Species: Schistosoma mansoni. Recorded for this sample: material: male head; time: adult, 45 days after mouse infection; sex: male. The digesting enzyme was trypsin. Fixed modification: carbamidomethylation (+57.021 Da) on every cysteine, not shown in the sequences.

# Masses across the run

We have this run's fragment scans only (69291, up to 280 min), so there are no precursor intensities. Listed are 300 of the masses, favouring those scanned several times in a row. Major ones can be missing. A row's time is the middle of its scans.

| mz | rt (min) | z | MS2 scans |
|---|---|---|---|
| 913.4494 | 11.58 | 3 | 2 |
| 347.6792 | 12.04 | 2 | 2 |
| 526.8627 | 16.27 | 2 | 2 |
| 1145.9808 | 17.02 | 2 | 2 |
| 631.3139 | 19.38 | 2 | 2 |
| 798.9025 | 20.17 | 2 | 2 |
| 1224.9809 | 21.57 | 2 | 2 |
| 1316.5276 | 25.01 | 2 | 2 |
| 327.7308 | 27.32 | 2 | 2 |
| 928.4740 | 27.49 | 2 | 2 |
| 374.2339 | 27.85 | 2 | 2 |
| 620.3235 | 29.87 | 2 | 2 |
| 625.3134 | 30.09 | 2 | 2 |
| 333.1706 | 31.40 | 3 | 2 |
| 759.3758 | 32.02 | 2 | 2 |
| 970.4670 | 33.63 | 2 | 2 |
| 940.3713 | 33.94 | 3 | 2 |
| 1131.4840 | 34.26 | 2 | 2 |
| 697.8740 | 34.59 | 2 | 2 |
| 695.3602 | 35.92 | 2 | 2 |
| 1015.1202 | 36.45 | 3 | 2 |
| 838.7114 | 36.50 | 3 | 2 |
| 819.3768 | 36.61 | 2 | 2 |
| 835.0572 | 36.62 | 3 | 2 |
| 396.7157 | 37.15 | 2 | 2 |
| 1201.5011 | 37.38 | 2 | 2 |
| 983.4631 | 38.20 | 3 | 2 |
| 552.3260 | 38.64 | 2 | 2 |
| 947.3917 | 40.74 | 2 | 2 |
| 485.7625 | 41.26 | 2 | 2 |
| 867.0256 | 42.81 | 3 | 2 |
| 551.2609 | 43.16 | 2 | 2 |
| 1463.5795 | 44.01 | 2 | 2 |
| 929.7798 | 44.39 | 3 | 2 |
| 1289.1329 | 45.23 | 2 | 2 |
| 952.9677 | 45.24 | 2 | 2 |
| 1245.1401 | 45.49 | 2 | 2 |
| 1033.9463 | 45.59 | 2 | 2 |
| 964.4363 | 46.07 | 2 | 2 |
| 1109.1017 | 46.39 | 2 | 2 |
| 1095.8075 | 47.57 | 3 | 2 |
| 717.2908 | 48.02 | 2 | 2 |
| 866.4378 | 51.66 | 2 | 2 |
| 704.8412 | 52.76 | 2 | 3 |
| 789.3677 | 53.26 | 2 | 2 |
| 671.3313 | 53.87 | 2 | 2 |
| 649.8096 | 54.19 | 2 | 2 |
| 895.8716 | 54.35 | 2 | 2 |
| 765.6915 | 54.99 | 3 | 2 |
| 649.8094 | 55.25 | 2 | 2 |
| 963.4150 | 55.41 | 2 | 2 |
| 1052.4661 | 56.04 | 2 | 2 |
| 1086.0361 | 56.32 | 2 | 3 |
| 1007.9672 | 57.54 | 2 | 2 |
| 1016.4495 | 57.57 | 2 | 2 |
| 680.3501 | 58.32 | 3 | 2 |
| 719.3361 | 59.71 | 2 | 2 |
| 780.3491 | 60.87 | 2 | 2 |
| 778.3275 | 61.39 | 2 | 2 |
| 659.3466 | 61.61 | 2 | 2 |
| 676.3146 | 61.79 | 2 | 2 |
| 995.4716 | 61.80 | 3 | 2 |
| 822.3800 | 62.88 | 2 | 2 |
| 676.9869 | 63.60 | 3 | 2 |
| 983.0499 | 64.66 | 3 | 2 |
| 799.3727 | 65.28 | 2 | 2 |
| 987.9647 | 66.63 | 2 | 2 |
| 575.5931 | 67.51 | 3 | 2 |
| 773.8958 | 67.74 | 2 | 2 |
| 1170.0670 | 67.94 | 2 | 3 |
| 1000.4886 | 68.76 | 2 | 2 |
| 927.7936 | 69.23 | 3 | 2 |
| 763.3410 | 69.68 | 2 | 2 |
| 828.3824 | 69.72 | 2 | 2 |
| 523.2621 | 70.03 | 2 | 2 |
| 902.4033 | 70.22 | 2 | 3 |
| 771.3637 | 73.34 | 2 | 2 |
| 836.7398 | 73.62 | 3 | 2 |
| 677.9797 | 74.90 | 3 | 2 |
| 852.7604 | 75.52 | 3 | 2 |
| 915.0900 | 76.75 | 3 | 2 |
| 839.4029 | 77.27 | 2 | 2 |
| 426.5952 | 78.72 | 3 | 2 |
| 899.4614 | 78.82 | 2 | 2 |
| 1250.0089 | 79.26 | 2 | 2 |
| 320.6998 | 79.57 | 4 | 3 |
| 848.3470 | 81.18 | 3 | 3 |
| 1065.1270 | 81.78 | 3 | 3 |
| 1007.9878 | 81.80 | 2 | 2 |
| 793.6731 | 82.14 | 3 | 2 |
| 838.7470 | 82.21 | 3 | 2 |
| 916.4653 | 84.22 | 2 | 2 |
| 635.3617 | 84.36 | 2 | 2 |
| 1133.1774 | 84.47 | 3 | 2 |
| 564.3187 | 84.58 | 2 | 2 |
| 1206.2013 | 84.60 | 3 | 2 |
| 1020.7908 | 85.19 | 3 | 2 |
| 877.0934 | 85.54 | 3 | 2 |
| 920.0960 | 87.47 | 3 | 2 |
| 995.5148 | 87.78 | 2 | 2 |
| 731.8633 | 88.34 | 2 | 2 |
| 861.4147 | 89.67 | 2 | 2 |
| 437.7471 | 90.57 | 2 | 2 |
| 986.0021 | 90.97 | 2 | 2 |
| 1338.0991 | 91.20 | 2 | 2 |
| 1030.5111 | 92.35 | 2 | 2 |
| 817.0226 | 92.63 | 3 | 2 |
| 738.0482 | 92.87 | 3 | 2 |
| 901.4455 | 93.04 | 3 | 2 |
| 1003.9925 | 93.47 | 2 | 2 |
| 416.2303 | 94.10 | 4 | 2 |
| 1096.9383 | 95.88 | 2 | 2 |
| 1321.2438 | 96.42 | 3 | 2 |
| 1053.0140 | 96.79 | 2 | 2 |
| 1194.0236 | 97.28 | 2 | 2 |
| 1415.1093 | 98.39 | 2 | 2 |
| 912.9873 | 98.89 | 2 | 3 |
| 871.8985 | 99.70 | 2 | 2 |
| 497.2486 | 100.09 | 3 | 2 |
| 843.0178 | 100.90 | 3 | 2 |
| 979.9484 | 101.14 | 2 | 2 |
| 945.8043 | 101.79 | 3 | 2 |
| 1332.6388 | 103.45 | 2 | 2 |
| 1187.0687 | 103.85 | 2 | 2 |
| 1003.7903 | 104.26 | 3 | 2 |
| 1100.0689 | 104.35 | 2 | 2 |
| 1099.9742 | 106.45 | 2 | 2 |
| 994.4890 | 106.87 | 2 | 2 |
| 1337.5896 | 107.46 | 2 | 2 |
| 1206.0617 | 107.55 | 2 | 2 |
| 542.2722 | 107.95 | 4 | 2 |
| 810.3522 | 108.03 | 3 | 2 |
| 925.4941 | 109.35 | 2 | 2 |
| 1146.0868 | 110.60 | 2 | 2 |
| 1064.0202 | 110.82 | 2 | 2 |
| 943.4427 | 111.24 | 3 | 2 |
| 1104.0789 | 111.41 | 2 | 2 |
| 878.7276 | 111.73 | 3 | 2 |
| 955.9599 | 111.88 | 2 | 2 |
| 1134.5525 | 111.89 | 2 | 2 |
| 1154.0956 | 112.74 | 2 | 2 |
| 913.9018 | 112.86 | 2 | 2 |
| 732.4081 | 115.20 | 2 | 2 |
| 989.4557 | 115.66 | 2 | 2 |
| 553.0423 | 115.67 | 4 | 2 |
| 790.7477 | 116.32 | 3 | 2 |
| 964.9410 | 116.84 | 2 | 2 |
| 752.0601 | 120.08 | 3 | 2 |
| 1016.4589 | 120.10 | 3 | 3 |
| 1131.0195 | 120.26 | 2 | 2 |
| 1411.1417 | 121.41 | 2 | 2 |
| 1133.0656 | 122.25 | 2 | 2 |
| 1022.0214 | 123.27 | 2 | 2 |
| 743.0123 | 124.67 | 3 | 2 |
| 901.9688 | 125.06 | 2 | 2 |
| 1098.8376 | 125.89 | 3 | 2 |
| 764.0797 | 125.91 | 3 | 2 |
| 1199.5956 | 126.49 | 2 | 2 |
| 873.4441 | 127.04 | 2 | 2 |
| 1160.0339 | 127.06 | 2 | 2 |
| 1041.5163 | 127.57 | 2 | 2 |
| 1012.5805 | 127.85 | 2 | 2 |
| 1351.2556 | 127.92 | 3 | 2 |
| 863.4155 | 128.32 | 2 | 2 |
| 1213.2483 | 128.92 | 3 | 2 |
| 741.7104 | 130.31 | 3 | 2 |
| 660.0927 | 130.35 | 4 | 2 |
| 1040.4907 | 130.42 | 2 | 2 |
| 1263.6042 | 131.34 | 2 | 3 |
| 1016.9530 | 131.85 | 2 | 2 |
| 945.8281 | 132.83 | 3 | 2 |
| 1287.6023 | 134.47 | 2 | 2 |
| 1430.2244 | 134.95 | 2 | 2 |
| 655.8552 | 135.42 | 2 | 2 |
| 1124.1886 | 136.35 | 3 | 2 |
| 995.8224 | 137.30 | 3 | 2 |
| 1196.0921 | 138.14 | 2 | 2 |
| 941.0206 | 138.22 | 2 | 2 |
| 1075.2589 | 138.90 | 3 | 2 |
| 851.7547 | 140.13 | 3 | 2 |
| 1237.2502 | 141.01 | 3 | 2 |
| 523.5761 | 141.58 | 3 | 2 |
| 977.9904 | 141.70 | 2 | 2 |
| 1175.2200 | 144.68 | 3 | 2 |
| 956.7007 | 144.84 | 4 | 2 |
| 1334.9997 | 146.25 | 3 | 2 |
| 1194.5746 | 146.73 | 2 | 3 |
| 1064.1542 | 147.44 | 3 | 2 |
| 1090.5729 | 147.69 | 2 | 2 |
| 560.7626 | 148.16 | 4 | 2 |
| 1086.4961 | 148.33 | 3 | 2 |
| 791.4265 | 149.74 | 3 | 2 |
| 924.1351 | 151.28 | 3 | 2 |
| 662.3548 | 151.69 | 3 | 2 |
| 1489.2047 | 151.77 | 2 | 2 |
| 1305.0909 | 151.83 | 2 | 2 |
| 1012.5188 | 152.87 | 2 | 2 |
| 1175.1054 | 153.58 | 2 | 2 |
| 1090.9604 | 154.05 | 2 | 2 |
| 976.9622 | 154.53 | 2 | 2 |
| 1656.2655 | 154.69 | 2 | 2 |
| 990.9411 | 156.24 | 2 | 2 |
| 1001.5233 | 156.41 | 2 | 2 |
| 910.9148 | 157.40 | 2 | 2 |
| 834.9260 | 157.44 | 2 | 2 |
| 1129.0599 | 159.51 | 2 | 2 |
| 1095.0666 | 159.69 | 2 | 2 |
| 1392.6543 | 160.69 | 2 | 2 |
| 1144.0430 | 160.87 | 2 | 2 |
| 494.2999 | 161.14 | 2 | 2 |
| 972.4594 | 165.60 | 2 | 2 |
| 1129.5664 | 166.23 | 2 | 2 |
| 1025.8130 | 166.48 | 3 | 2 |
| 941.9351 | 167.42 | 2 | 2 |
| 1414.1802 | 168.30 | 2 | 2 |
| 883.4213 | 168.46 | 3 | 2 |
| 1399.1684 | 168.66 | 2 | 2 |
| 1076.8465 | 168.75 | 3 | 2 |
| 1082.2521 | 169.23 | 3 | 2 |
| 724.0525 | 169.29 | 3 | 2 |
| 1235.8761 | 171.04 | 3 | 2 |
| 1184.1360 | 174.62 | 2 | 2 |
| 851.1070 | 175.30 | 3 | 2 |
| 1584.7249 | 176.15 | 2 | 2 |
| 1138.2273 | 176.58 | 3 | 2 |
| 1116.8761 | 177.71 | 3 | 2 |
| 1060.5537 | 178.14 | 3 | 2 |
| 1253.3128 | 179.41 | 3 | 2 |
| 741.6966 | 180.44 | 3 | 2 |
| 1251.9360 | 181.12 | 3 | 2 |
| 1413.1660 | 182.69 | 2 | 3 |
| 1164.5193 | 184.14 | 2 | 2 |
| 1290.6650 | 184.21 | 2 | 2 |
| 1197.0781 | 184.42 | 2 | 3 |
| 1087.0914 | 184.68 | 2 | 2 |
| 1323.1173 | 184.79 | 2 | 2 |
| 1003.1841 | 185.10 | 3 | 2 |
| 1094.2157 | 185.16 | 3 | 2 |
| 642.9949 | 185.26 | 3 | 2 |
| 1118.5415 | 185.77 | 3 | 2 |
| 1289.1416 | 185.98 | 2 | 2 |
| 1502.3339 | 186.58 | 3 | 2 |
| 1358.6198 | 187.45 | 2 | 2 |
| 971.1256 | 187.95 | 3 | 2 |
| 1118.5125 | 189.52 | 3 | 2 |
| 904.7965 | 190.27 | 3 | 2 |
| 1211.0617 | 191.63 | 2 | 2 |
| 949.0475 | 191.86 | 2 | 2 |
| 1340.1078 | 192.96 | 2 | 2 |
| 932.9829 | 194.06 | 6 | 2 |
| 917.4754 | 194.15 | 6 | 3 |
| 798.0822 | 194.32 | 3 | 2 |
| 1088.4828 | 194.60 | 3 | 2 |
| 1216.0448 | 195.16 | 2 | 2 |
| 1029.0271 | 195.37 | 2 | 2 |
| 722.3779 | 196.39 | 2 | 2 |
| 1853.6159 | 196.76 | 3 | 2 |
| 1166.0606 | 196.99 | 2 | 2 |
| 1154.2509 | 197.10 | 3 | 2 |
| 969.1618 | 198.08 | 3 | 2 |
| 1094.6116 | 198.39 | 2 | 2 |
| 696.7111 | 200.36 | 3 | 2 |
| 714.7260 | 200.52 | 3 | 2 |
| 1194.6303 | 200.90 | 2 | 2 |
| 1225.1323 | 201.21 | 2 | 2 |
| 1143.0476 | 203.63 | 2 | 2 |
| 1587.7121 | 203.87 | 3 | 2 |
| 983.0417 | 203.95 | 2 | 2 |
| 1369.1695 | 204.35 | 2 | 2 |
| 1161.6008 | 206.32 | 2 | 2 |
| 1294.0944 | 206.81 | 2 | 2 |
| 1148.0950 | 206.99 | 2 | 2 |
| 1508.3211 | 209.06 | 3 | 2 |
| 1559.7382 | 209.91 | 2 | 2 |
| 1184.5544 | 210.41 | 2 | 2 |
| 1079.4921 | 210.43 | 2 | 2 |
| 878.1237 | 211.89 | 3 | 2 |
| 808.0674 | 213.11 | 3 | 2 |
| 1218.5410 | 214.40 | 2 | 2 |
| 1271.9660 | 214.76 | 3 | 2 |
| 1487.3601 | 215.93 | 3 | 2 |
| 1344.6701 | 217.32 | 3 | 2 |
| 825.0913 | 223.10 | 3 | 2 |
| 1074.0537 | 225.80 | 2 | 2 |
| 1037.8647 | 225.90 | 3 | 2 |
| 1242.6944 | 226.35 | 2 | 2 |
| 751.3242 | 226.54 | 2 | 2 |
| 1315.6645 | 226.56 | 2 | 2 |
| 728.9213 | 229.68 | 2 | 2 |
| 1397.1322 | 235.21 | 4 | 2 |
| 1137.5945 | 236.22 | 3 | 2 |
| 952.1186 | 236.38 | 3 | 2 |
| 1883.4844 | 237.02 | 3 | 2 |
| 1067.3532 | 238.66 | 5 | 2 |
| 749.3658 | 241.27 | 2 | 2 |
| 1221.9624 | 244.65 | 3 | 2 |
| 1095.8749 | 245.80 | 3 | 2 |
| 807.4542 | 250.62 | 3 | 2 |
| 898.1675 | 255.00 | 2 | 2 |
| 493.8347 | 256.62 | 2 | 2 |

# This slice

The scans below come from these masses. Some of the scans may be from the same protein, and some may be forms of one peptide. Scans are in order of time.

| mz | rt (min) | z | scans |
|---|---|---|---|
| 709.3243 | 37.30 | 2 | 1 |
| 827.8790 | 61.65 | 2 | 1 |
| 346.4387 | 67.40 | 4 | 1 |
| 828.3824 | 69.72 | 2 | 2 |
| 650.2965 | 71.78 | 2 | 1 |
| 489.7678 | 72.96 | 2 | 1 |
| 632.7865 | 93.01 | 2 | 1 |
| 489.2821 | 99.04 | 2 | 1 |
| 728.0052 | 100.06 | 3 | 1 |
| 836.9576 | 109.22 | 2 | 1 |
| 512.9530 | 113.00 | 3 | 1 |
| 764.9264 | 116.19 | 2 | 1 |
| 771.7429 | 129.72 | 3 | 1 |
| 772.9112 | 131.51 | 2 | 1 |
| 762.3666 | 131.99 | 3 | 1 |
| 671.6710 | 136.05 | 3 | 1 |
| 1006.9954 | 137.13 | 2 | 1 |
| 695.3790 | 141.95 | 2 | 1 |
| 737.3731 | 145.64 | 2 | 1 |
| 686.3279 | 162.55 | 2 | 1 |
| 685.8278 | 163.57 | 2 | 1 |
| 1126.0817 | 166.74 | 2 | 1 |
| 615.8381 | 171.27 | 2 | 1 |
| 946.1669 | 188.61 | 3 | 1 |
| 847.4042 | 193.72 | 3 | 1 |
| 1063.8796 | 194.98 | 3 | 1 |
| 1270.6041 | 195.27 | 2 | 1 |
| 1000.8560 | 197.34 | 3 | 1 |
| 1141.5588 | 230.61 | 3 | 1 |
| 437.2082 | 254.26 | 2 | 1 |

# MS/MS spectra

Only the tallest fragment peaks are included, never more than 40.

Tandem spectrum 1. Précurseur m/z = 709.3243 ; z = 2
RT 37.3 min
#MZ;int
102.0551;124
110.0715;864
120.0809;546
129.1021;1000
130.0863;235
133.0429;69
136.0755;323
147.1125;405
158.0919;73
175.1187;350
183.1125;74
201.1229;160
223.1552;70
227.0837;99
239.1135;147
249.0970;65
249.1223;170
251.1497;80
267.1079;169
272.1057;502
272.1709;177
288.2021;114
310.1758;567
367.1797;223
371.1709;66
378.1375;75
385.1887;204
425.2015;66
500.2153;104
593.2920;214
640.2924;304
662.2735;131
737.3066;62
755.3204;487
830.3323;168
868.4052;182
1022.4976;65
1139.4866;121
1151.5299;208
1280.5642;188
Call: HEENFTENELR 0.90
Protein: t-SNARE coiled-coil homology domain-containing protein (A0A5K4F088)
Peak identities: 175.1187 y1 | 288.2021 y2 | 1151.5299 y9 | 1280.5642 y10 | 267.1079 b2 | 158.0919 y1-NH3 | 249.0970 b2-H2O | 378.1375 b3-H2O | 239.1135 a2 | 102.0551 E immonium | 110.0715 H immonium | 120.0809 F immonium

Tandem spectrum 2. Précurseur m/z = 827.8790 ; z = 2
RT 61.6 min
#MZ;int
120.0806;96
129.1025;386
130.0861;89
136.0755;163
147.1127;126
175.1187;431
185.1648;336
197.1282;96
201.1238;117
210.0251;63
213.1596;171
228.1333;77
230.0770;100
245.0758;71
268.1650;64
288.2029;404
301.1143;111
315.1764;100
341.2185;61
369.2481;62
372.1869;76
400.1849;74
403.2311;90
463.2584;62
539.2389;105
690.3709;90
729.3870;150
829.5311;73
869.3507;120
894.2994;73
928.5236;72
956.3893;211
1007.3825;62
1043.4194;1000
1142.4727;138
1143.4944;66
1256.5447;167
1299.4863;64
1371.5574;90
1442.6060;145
Call: VIADNVSSSNEFCGR 0.99
Protein: Glycerol-3-phosphate dehydrogenase [NAD(+)] (A0A3Q0KSF8)
Peak identities: 175.1187 y1 | 539.2389 y4 | 869.3507 y7 | 956.3893 y8 | 1043.4194 y9 | 1371.5574 y12 | 1442.6060 y13 | 213.1596 b2 | 185.1648 a2 | 230.0770 DN internal | 301.1143 ADN internal | 400.1849 ADNV internal | 120.0806 F immonium

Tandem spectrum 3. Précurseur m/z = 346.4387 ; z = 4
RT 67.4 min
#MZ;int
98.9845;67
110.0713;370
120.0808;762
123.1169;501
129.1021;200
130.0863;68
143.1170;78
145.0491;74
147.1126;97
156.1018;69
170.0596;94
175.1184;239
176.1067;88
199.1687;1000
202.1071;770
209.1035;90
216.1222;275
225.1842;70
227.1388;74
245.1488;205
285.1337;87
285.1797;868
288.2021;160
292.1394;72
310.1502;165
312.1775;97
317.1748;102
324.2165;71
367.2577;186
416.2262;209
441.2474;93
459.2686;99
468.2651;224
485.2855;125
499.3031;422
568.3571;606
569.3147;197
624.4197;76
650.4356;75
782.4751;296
Call: TAHFPLFTGVHR 0.90
Protein: Glycerol-3-phosphate dehydrogenase [NAD(+)] (A0A3Q0KSF8)
Peak identities: 175.1184 y1 | 312.1775 y2 | 468.2651 y4 | 569.3147 y5 | 310.1502 b3 | 292.1394 b3-H2O | 110.0713 H immonium | 120.0808 F immonium

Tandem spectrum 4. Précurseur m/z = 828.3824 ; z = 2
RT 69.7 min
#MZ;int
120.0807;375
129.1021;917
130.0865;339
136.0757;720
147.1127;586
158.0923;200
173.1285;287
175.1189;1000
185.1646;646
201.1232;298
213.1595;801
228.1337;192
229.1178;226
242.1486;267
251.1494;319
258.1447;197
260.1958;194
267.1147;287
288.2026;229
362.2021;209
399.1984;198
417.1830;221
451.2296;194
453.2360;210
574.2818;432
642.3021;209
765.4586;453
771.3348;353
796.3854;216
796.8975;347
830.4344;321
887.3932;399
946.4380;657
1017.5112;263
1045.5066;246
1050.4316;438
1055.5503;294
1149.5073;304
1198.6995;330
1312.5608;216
Call: IVMYVYDETHNDR selected as M+1 0.60; another sequence or form 0.40
Protein: Glycerol-3-phosphate dehydrogenase [NAD(+)] (A0A3Q0KSF8), if the peptide is right
Peak identities: 175.1189 y1 | 642.3021 y5 | 771.3348 y6 | 213.1595 b2 | 158.0923 y1-NH3 | 185.1646 a2 | 136.0757 Y immonium

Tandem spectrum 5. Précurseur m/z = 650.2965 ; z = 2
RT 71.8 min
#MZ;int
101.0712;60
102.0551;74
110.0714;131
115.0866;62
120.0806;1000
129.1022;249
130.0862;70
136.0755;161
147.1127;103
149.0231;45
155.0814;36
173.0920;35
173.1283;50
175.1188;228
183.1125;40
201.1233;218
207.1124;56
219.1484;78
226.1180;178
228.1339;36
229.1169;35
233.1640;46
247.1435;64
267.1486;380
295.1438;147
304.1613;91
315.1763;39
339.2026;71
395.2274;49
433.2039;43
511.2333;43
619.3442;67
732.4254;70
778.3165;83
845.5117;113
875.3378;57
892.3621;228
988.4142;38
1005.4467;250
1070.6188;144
Call: FFLNESEEER 0.99
Protein: Ferritin-1 heavy chain (SCM-1, P25319)
Peak identities: 175.1188 y1 | 304.1613 y2 | 433.2039 y3 | 778.3165 y6 | 892.3621 y7 | 1005.4467 y8 | 295.1438 b2 | 875.3378 y7-NH3 | 988.4142 y8-NH3 | 267.1486 a2 | 228.1339 LN internal | 102.0551 E immonium | 120.0806 F immonium

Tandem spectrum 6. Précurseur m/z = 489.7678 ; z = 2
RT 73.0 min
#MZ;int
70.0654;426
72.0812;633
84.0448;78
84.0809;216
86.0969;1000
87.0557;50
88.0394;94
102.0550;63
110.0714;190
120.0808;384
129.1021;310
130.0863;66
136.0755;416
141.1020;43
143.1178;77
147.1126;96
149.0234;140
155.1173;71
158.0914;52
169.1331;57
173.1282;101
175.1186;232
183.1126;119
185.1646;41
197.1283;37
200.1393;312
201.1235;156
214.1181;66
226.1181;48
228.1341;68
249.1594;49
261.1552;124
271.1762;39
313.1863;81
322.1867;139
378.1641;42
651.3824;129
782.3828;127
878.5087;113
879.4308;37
Call: NLVDYINK 0.90
Protein: Glycerol-3-phosphate dehydrogenase [NAD(+)] (A0A3Q0KSF8)
Peak identities: 147.1126 y1 | 261.1552 y2 | 228.1341 b2 | 129.1021 y1-H2O | 130.0863 y1-NH3 | 87.0557 a1 | 200.1393 a2 | 378.1641 VDY internal | 72.0812 V immonium | 84.0809 K-NH3 immonium | 86.0969 L/I immonium | 88.0394 D immonium | 136.0755 Y immonium

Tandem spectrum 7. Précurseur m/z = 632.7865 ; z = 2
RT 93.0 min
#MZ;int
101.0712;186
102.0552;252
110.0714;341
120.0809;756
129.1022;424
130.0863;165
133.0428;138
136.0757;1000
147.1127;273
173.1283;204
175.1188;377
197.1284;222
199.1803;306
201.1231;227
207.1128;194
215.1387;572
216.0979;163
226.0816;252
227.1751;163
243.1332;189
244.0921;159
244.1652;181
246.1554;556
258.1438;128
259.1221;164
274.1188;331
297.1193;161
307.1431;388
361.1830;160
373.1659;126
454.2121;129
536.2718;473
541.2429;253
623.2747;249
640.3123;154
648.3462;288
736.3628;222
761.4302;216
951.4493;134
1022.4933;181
Call: ENAYFVSFCK 0.99
Protein: Glycerol-3-phosphate dehydrogenase [NAD(+)] (A0A3Q0KSF8)
Peak identities: 147.1127 y1 | 307.1431 y2 | 454.2121 y3 | 541.2429 y4 | 640.3123 y5 | 244.0921 b2 | 129.1022 y1-H2O | 130.0863 y1-NH3 | 226.0816 b2-H2O | 297.1193 b3-H2O | 102.0552 a1 | 216.0979 a2 | 120.0809 F immonium | 133.0428 C(cam) immonium | 136.0757 Y immonium
Likely also present: ELASQIFDDAR, 2+, precursor 632.81. Ions: 175.1188 y1 | 243.1332 b2 | 246.1554 y2 | 361.1830 y3 | 623.2747 y5 | 736.3628 y6 | 951.4493 y8 | 1022.4933 y9

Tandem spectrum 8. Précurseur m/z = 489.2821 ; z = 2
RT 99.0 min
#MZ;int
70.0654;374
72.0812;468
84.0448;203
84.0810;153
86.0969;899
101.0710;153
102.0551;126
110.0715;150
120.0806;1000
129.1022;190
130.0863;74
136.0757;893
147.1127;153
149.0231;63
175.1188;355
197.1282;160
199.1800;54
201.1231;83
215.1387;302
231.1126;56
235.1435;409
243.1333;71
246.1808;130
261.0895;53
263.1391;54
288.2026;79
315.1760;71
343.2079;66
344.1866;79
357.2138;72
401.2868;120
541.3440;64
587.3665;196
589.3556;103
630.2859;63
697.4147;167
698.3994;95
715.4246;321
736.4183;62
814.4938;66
Call: YVQWLIR 0.99
Protein: Glycerol-3-phosphate dehydrogenase [NAD(+)] (A0A3Q0KSF8)
Peak identities: 175.1188 y1 | 288.2026 y2 | 401.2868 y3 | 587.3665 y4 | 715.4246 y5 | 814.4938 y6 | 263.1391 b2 | 698.3994 y5-NH3 | 235.1435 a2 | 72.0812 V immonium | 84.0448 Q-NH3 immonium | 86.0969 L/I immonium | 101.0710 Q immonium | 136.0757 Y immonium

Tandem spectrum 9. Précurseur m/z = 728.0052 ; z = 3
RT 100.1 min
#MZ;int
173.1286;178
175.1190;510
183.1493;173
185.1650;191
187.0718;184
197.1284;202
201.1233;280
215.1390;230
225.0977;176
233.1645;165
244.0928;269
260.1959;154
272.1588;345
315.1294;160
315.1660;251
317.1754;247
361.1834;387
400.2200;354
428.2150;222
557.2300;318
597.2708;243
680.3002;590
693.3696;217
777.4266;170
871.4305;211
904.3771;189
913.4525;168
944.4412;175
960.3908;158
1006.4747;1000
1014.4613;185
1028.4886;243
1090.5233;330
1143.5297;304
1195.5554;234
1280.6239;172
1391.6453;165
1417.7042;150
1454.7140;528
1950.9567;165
Call: VGN(deam)GLGEYTFDKETLHGESQ 0.40; VGNGLGEYTFDKETLHGESQ selected as M+1 0.15; another sequence or form 0.45
The extra dalton could be deamidation or an isotope peak.
Protein: Ferritin-1 heavy chain (SCM-1, P25319), if the peptide is right
Peak identities under the best match: 557.2300 y5 | 1028.4886 y9 | 1143.5297 y10 | 1391.6453 y12

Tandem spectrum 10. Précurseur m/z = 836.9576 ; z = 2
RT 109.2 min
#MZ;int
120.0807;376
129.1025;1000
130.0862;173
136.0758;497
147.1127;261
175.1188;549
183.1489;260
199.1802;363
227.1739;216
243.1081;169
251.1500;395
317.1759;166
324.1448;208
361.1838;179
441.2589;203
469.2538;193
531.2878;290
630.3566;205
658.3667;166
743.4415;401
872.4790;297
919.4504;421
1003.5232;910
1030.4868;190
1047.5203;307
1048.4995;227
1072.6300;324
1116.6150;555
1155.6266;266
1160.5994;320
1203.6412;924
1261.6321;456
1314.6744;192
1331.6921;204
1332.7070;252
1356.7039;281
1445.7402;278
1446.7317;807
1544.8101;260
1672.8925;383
Call: KVNQSLMELVAVGER 0.99
Protein: Ferritin-1 heavy chain (SCM-1, P25319)
Peak identities: 175.1188 y1 | 361.1838 y3 | 531.2878 y5 | 630.3566 y6 | 743.4415 y7 | 872.4790 y8 | 1003.5232 y9 | 1116.6150 y10 | 1203.6412 y11 | 1331.6921 y12 | 1445.7402 y13 | 1544.8101 y14 | 1314.6744 y12-NH3 | 1332.7070 y12 M+1

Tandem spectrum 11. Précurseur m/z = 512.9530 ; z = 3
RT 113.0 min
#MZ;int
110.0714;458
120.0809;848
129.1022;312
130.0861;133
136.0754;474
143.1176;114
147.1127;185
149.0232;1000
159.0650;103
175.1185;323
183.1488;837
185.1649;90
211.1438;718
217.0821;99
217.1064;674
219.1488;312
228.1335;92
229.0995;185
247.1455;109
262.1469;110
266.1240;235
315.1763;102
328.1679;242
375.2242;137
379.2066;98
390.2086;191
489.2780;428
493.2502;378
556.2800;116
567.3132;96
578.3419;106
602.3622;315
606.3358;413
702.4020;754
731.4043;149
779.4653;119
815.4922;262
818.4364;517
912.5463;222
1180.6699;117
Call: LNQIIHDNTLIDK 0.90
Protein: Nuclear hormone receptor nor-1/nor-2, putative (A0A3Q0KN41)
Peak identities: 147.1127 y1 | 375.2242 y3 | 818.4364 y7 | 228.1335 b2 | 129.1022 y1-H2O | 130.0861 y1-NH3 | 702.4020 b6-NH3 | 110.0714 H immonium

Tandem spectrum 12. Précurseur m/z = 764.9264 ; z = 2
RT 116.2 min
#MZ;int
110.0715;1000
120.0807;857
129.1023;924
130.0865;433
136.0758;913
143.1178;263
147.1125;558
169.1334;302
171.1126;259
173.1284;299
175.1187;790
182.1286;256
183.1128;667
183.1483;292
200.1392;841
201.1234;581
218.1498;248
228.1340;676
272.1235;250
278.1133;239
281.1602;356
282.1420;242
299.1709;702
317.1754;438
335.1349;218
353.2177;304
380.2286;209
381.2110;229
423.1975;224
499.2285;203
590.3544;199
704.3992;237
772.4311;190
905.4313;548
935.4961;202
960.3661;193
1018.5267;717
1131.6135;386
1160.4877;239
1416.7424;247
Call: QVAVLGGGAWSTAIAK 0.90
Protein: Glycerol-3-phosphate dehydrogenase [NAD(+)] (A0A3Q0KSF8)
Peak identities: 147.1125 y1 | 218.1498 y2 | 590.3544 y6 | 1018.5267 y11 | 1131.6135 y12 | 228.1340 b2 | 299.1709 b3 | 129.1023 y1-H2O | 130.0865 y1-NH3 | 201.1234 y2-NH3 | 281.1602 b3-H2O | 282.1420 b3-NH3 | 380.2286 b4-H2O | 381.2110 b4-NH3 | 200.1392 a2

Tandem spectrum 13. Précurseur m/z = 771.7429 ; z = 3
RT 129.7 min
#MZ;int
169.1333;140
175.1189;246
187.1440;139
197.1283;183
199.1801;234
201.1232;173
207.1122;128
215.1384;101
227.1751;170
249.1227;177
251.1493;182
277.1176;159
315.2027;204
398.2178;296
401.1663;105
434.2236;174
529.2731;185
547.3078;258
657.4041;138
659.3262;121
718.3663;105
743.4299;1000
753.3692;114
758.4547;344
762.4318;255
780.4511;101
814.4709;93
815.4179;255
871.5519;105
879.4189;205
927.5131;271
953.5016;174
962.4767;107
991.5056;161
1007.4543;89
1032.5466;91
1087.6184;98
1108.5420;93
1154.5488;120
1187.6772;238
Call: RKEDPWNSITSGAITGAALAVR 0.90
Protein: Mitochondrial import inner membrane translocase subunit TIM17 (A0A5K4F155)
Peak identities: 175.1189 y1 | 657.4041 y7 | 758.4547 y8 | 1187.6772 y13 | 529.2731 b4

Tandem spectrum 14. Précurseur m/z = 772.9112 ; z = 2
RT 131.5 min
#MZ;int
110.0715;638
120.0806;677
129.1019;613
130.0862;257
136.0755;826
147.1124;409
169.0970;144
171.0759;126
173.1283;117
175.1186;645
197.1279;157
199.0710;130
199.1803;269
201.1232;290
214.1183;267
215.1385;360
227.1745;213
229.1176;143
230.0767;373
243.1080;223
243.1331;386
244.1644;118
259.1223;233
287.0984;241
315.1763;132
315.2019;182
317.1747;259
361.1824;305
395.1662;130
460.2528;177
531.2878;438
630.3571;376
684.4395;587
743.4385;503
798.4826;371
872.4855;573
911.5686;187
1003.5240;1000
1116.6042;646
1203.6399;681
Compared with scan 10, this peptide measures about 128.09 Da lighter. Recurring here: scan 10's y3, y5, y6, y7, y8, y9, y10 and y11.
Call: VNQSLMELVAVGER 0.99
Protein: Ferritin-1 heavy chain (SCM-1, P25319)
Peak identities: 175.1186 y1 | 361.1824 y3 | 460.2528 y4 | 531.2878 y5 | 630.3571 y6 | 743.4385 y7 | 872.4855 y8 | 1003.5240 y9 | 1116.6042 y10 | 1203.6399 y11 | 214.1183 b2

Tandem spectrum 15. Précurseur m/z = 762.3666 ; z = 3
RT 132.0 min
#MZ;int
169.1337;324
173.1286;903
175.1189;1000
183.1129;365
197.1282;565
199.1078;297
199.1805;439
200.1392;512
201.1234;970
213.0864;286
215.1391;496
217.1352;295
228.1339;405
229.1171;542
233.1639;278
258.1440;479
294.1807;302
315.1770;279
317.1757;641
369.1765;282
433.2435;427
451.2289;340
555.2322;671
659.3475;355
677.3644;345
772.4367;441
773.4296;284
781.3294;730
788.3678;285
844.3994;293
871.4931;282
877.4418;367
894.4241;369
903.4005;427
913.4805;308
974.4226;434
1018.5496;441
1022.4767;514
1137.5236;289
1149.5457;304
Call: SLHGCPELQLDEDLMISAQK selected as M+1 0.90
Protein: Venom allergen-like protein 6 (Sm-VAL 6, Q1XAN2)
Peak identities: 433.2435 y4 | 677.3644 y6 | 1149.5457 y10 | 201.1234 b2 | 555.2322 b5 | 781.3294 b7 | 894.4241 b8 | 1022.4767 b9 | 258.1440 y2-NH3 | 659.3475 y6-H2O | 772.4367 y7-H2O | 773.4296 y7-NH3 | 183.1129 b2-H2O | 173.1286 a2 | 229.1171 LD internal

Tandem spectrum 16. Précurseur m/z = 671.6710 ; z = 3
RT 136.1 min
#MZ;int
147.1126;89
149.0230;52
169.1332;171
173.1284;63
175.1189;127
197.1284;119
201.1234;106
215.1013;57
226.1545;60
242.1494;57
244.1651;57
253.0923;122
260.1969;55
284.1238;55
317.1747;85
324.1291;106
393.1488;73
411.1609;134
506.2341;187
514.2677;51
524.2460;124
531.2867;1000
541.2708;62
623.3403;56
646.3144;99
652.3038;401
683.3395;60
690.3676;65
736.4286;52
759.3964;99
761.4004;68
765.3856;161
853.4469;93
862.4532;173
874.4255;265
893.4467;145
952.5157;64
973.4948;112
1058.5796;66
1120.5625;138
Call: DHASIQIQFVDLDPTTGR 0.99
Protein: 40S ribosomal protein S21 (G4VQS2)
Peak identities: 175.1189 y1 | 531.2867 y5 | 646.3144 y6 | 759.3964 y7 | 874.4255 y8 | 973.4948 y9 | 1120.5625 y10 | 253.0923 b2 | 324.1291 b3 | 411.1609 b4 | 524.2460 b5 | 652.3038 b6 | 765.3856 b7 | 893.4467 b8 | 393.1488 b4-H2O | 506.2341 b5-H2O | 173.1284 SI-CO internal | 201.1234 SI internal | 215.1013 VD internal | 242.1494 IQ internal

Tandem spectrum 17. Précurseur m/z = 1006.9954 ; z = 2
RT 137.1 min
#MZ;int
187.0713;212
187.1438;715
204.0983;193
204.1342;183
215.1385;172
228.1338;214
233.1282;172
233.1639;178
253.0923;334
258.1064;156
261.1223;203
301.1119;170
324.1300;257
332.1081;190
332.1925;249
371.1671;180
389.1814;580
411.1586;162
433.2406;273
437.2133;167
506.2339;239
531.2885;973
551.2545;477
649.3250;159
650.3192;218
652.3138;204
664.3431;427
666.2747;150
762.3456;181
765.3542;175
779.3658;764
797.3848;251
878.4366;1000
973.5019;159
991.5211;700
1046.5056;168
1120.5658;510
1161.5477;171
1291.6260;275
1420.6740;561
The same neutral mass as scan 16, at another charge. Shared peaks include that scan's b2, b3, b4, b6, y5, y9 and y10.
Call: DHASIQIQFVDLDPTTGR 0.90
Protein: 40S ribosomal protein S21 (G4VQS2)
Peak identities: 531.2885 y5 | 973.5019 y9 | 1120.5658 y10 | 253.0923 b2 | 324.1300 b3 | 411.1586 b4 | 652.3138 b6 | 506.2339 b5-H2O

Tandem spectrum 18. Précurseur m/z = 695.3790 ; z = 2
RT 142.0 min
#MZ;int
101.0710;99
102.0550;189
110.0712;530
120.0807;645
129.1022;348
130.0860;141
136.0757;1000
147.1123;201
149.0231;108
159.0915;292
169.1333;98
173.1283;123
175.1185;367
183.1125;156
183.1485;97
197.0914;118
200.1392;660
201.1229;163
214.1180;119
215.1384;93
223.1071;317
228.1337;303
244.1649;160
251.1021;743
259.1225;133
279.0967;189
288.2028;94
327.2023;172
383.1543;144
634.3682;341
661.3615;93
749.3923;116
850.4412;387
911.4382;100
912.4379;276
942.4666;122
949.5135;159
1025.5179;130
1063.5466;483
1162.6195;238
Call: NLVNVTDLFQAR 0.99
Protein: Small ribosomal subunit protein uS2m (G4VSZ7)
Peak identities: 175.1185 y1 | 634.3682 y5 | 749.3923 y6 | 850.4412 y7 | 949.5135 y8 | 1063.5466 y9 | 1162.6195 y10 | 228.1337 b2 | 327.2023 b3 | 200.1392 a2 | 101.0710 Q immonium | 120.0807 F immonium

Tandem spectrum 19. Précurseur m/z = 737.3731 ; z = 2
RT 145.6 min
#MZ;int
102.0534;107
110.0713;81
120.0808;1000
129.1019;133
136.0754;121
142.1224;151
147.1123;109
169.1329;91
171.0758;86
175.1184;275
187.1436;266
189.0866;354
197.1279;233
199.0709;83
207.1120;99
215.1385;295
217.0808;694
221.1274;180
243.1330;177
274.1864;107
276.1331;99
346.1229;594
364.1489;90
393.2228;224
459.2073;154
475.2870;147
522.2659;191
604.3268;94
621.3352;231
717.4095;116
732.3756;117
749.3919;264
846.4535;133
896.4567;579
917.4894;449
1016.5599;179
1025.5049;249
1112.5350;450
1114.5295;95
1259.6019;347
Call: LTFSEFQVEAFR 0.99
Protein: Putative lysosome-associated membrane glycoprotein (A0A3Q0KHN9)
Peak identities: 175.1184 y1 | 393.2228 y3 | 522.2659 y4 | 621.3352 y5 | 749.3919 y6 | 896.4567 y7 | 1025.5049 y8 | 1112.5350 y9 | 1259.6019 y10 | 215.1385 b2 | 197.1279 b2-H2O | 187.1436 a2 | 189.0866 SE-CO internal | 199.0709 SE-H2O internal | 217.0808 SE internal | 276.1331 FQ internal | 364.1489 FSE internal | 102.0534 E immonium | 120.0808 F immonium

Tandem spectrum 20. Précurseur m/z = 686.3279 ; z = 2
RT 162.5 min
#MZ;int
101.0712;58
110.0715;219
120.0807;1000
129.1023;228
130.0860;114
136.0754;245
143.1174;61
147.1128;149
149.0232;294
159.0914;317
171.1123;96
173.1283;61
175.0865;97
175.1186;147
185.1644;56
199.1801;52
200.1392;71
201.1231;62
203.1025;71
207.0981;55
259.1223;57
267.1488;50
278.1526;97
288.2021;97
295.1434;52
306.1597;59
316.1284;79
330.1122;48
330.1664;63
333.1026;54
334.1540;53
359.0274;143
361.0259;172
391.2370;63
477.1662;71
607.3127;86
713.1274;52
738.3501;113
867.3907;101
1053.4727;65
Call: IGFWEMSELMK selected as M+1 0.99
Protein: Glycerol-3-phosphate dehydrogenase [NAD(+)] (A0A3Q0KSF8)
Peak identities: 147.1128 y1 | 278.1526 y2 | 391.2370 y3 | 607.3127 y5 | 738.3501 y6 | 867.3907 y7 | 1053.4727 y8 | 171.1123 b2 | 129.1023 y1-H2O | 130.0860 y1-NH3 | 143.1174 a2 | 306.1597 FW-CO internal | 316.1284 WE internal | 330.1664 SEL internal | 334.1540 FW internal | 477.1662 EMSE internal | 120.0807 F immonium | 159.0914 W immonium

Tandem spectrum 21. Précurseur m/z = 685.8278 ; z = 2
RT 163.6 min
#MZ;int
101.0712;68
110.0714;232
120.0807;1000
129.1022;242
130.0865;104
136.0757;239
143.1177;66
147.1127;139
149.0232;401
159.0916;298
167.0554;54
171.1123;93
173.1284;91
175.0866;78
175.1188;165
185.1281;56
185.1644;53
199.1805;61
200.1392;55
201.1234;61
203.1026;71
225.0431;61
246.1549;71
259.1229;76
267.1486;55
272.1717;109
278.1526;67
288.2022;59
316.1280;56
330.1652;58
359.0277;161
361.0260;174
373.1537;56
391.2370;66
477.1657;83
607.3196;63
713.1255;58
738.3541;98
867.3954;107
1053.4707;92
Call: IGFWEMSELMK 0.99
Protein: Glycerol-3-phosphate dehydrogenase [NAD(+)] (A0A3Q0KSF8)
Peak identities: 147.1127 y1 | 278.1526 y2 | 391.2370 y3 | 607.3196 y5 | 738.3541 y6 | 867.3954 y7 | 1053.4707 y8 | 171.1123 b2 | 129.1022 y1-H2O | 130.0865 y1-NH3 | 143.1177 a2 | 316.1280 WE internal | 330.1652 SEL internal | 477.1657 EMSE internal | 120.0807 F immonium | 159.0916 W immonium

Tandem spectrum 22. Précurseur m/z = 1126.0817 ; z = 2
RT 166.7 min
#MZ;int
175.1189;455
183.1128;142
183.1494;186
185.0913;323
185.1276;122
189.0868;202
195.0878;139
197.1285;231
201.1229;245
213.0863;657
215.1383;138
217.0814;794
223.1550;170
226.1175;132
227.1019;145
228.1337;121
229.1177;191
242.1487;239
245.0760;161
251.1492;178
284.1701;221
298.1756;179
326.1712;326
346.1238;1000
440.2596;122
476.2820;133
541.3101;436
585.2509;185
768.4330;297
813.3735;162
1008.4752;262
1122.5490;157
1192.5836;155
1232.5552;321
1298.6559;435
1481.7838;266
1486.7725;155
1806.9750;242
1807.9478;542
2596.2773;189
Call: TDEVPDIGSDLDLINITVGHK 0.90
Protein: Glycerol-3-phosphate dehydrogenase [NAD(+)] (A0A3Q0KSF8)
Peak identities: 284.1701 y2 | 440.2596 y4 | 541.3101 y5 | 768.4330 y7 | 1481.7838 y14 | 1806.9750 y17 | 217.0814 b2 | 346.1238 b3 | 189.0868 a2 | 326.1712 EVP internal | 585.2509 PDIGSD internal

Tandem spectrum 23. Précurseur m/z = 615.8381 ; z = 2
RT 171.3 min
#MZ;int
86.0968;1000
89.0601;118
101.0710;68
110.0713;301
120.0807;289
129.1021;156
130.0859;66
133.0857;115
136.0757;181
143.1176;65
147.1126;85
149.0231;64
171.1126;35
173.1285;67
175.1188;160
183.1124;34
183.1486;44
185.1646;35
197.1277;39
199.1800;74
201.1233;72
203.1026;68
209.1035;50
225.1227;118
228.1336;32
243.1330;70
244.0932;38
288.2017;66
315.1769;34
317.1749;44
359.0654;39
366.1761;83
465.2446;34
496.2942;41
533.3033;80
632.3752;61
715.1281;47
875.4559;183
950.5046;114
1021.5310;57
Call: (ac)-SLINEVASSLR 0.99
Protein: Syntaxin binding protein-1,2,3, putative (A0A3Q0KP16)
Peak identities: 175.1188 y1 | 288.2017 y2 | 533.3033 y5 | 632.3752 y6 | 875.4559 y8 | 243.1330 b2 | 225.1227 b2-H2O | 143.1176 VA-CO internal | 171.1126 VA internal | 173.1285 SL-CO internal | 183.1124 SL-H2O internal | 201.1233 SL internal | 228.1336 IN internal | 244.0932 NE internal | 86.0968 L/I immonium

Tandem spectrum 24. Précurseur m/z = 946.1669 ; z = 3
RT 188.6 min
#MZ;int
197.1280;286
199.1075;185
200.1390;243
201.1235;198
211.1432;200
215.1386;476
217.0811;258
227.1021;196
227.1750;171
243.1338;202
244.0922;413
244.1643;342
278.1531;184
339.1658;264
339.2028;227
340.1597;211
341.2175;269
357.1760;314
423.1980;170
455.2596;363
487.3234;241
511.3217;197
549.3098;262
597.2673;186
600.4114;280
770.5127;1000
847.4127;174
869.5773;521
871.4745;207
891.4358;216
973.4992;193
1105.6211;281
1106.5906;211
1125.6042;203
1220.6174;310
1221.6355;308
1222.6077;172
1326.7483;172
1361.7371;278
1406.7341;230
Call: EINELATAKPSTFNVDGCLLLSAIMK selected as M+1 0.55; another sequence or form 0.45
Protein: Putative lysosome-associated membrane glycoprotein (A0A3Q0KHN9), if the peptide is right
Peak identities: 278.1531 y2 | 549.3098 y5 | 1105.6211 y10 | 1220.6174 y11 | 243.1338 b2 | 357.1760 b3 | 339.1658 b3-H2O | 215.1386 a2

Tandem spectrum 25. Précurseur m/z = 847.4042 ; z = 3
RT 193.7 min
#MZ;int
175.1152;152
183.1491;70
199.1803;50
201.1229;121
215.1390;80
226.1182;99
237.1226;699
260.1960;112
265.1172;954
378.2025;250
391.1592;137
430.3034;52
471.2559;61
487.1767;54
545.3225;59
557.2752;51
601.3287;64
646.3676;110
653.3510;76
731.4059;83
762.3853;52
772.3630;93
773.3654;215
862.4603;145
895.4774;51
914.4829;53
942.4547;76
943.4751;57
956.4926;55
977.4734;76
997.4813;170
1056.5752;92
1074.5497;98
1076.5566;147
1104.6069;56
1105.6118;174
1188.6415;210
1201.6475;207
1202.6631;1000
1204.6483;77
Call: SLFSCAIGTSFVCLSEQTYELK 0.60; another sequence or form 0.40
Protein: Putative lysosome-associated membrane glycoprotein (A0A3Q0KHN9), if the peptide is right
Peak identities: 260.1960 y2 | 653.3510 y5 | 997.4813 y8 | 201.1229 b2
Likely also present: TYILPPLYWDGLLK, 2+, precursor 846.48. Ions: 265.1172 b2 | 378.2025 b3 | 430.3034 y4 | 731.4059 y6 | 1104.6069 y9

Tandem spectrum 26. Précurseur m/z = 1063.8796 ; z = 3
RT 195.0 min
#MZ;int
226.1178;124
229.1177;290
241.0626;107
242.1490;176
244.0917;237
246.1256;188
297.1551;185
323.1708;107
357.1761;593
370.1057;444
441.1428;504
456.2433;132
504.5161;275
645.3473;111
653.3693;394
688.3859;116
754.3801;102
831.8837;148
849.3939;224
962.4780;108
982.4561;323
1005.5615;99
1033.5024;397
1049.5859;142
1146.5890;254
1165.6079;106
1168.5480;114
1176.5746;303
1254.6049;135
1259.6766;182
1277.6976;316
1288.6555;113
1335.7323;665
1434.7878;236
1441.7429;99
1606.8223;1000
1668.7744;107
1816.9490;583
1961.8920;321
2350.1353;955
Call: IVLQDISAPPQLSWNSGLHAMQDALDLEK 0.60; another sequence or form 0.40
Protein: Ferritin-1 heavy chain (SCM-1, P25319), if the peptide is right
Peak identities: 688.3859 y6 | 2350.1353 y21 | 1254.6049 y23++

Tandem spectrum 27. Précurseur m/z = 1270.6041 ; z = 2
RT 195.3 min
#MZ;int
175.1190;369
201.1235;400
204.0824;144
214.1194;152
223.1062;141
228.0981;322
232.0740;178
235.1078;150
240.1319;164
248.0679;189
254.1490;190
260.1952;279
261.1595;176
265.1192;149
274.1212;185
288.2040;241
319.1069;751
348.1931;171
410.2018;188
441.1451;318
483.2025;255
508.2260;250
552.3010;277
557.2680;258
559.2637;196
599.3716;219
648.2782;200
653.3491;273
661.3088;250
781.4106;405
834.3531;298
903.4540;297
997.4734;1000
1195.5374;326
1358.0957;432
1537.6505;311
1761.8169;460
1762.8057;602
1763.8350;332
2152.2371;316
Call: SLFSCAIGTSFVCLSEQTYELK 0.90
Protein: Putative lysosome-associated membrane glycoprotein (A0A3Q0KHN9)
Peak identities: 260.1952 y2 | 552.3010 y4 | 653.3491 y5 | 781.4106 y6 | 997.4734 y8 | 1761.8169 y15 | 201.1235 b2 | 348.1931 b3 | 648.2782 b6-H2O | 319.1069 SCA internal | 1762.8057 y15 M+1

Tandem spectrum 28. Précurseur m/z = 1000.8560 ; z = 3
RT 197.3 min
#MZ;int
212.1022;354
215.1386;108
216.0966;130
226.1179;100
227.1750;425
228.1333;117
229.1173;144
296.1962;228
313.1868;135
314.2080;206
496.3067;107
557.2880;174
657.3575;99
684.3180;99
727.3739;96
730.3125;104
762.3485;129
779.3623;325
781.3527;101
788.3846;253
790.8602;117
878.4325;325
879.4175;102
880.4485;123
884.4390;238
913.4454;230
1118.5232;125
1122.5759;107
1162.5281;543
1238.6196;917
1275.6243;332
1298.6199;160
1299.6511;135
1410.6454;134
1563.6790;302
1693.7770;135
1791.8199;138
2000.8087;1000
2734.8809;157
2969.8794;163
Call: TVLLSIQALLSAPNPEDPLDGEVASHWK 0.60; another sequence or form 0.40
Protein: E2 ubiquitin-conjugating enzyme (Q2MK73), if the peptide is right
Peak identities: 557.2880 y4 | 913.4454 y8 | 1238.6196 y11 | 1693.7770 y15 | 314.2080 b3 | 781.3527 y14-H2O++ | 296.1962 b3-H2O | 496.3067 b5-H2O | 313.1868 IQA internal

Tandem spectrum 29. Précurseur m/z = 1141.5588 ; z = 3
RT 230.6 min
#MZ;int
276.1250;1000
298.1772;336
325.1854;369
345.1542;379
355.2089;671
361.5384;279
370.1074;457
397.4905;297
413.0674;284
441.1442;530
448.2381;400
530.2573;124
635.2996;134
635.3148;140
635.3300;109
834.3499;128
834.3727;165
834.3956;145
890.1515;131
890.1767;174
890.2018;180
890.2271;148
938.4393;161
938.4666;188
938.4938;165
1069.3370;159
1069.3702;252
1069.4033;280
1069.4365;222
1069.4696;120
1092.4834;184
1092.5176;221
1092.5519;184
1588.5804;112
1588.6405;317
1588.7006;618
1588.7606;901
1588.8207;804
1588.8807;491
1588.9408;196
Call: none found

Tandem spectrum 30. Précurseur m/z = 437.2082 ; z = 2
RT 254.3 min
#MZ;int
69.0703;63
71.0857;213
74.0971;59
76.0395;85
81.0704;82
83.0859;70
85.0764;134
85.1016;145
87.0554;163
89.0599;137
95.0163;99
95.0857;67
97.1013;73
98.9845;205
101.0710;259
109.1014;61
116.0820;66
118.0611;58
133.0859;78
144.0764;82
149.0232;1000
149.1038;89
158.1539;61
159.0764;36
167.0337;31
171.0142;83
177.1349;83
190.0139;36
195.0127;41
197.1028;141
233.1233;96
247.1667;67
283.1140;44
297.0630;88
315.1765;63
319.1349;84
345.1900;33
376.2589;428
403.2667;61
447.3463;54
Call: unidentified

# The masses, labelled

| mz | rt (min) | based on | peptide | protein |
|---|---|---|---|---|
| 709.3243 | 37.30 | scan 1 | HEENFTENELR | t-SNARE coiled-coil homology domain-containing protein (A0A5K4F088) |
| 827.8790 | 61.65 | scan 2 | VIADNVSSSNEFCGR | Glycerol-3-phosphate dehydrogenase [NAD(+)] (A0A3Q0KSF8) |
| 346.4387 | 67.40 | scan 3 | TAHFPLFTGVHR | Glycerol-3-phosphate dehydrogenase [NAD(+)] (A0A3Q0KSF8) |
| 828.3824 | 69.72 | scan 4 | IVMYVYDETHNDR selected as M+1 (uncertain) | Glycerol-3-phosphate dehydrogenase [NAD(+)] (A0A3Q0KSF8), if the peptide is right |
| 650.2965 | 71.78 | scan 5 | FFLNESEEER | SCM-1 |
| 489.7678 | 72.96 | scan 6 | NLVDYINK | Glycerol-3-phosphate dehydrogenase [NAD(+)] (A0A3Q0KSF8) |
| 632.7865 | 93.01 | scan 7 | ENAYFVSFCK | Glycerol-3-phosphate dehydrogenase [NAD(+)] (A0A3Q0KSF8) |
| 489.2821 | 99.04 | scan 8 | YVQWLIR | Glycerol-3-phosphate dehydrogenase [NAD(+)] (A0A3Q0KSF8) |
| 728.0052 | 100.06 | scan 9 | VGN(deam)GLGEYTFDKETLHGESQ (only a guess) | SCM-1, if the peptide is right |
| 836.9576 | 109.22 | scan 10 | KVNQSLMELVAVGER | SCM-1 |
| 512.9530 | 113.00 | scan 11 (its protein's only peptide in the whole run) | LNQIIHDNTLIDK | Nuclear hormone receptor nor-1/nor-2, putative (A0A3Q0KN41) (rests on one peptide) |
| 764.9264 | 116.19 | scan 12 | QVAVLGGGAWSTAIAK | Glycerol-3-phosphate dehydrogenase [NAD(+)] (A0A3Q0KSF8) |
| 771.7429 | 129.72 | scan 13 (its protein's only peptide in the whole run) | RKEDPWNSITSGAITGAALAVR | Mitochondrial import inner membrane translocase subunit TIM17 (A0A5K4F155) (rests on one peptide) |
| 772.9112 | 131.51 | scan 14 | VNQSLMELVAVGER | SCM-1 |
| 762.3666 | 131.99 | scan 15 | SLHGCPELQLDEDLMISAQK selected as M+1 | Sm-VAL 6 |
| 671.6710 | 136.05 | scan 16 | DHASIQIQFVDLDPTTGR | 40S ribosomal protein S21 (G4VQS2) |
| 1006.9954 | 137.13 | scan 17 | DHASIQIQFVDLDPTTGR | 40S ribosomal protein S21 (G4VQS2) |
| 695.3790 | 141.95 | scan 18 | NLVNVTDLFQAR | Small ribosomal subunit protein uS2m (G4VSZ7) |
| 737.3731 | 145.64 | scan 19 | LTFSEFQVEAFR | Putative lysosome-associated membrane glycoprotein (A0A3Q0KHN9) |
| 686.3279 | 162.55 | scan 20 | IGFWEMSELMK selected as M+1 | Glycerol-3-phosphate dehydrogenase [NAD(+)] (A0A3Q0KSF8) |
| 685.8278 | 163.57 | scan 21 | IGFWEMSELMK | Glycerol-3-phosphate dehydrogenase [NAD(+)] (A0A3Q0KSF8) |
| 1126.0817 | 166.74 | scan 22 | TDEVPDIGSDLDLINITVGHK | Glycerol-3-phosphate dehydrogenase [NAD(+)] (A0A3Q0KSF8) |
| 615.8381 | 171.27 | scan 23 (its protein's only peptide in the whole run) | (ac)-SLINEVASSLR | Syntaxin binding protein-1,2,3, putative (A0A3Q0KP16) (rests on one peptide) |
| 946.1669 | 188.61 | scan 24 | EINELATAKPSTFNVDGCLLLSAIMK selected as M+1 (uncertain) | Putative lysosome-associated membrane glycoprotein (A0A3Q0KHN9), if the peptide is right |
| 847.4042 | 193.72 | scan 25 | SLFSCAIGTSFVCLSEQTYELK (uncertain) | Putative lysosome-associated membrane glycoprotein (A0A3Q0KHN9), if the peptide is right |
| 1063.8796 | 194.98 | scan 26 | IVLQDISAPPQLSWNSGLHAMQDALDLEK (uncertain) | SCM-1, if the peptide is right |
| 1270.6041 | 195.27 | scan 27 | SLFSCAIGTSFVCLSEQTYELK | Putative lysosome-associated membrane glycoprotein (A0A3Q0KHN9) |
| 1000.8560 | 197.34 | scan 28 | TVLLSIQALLSAPNPEDPLDGEVASHWK (uncertain) | E2 ubiquitin-conjugating enzyme (Q2MK73), if the peptide is right |
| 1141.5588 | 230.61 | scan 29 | unassigned | - |
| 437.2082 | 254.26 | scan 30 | unassigned | - |

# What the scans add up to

- Scans 2, 3, 6, 7, 8, 12, 20, 21 and 22: 8 peptides of Glycerol-3-phosphate dehydrogenase [NAD(+)] (A0A3Q0KSF8). These scans cover residues 3-33, 47-54, 95-101, 109-118, 230-240, 270-290 and 331-342 of its 364 residues. Scan 4 may belong here too.
- Scans 5, 10 and 14: 3 peptides of Ferritin-1 heavy chain (SCM-1, P25319). These scans cover residues 50-59 and 105-119 of its 173 residues. Scans 9 and 26 may belong here too.
- Scans 19 and 27: 2 peptides of Putative lysosome-associated membrane glycoprotein (A0A3Q0KHN9). These scans cover residues 143-164 and 175-186 of its 245 residues. Scans 24 and 25 may belong here too.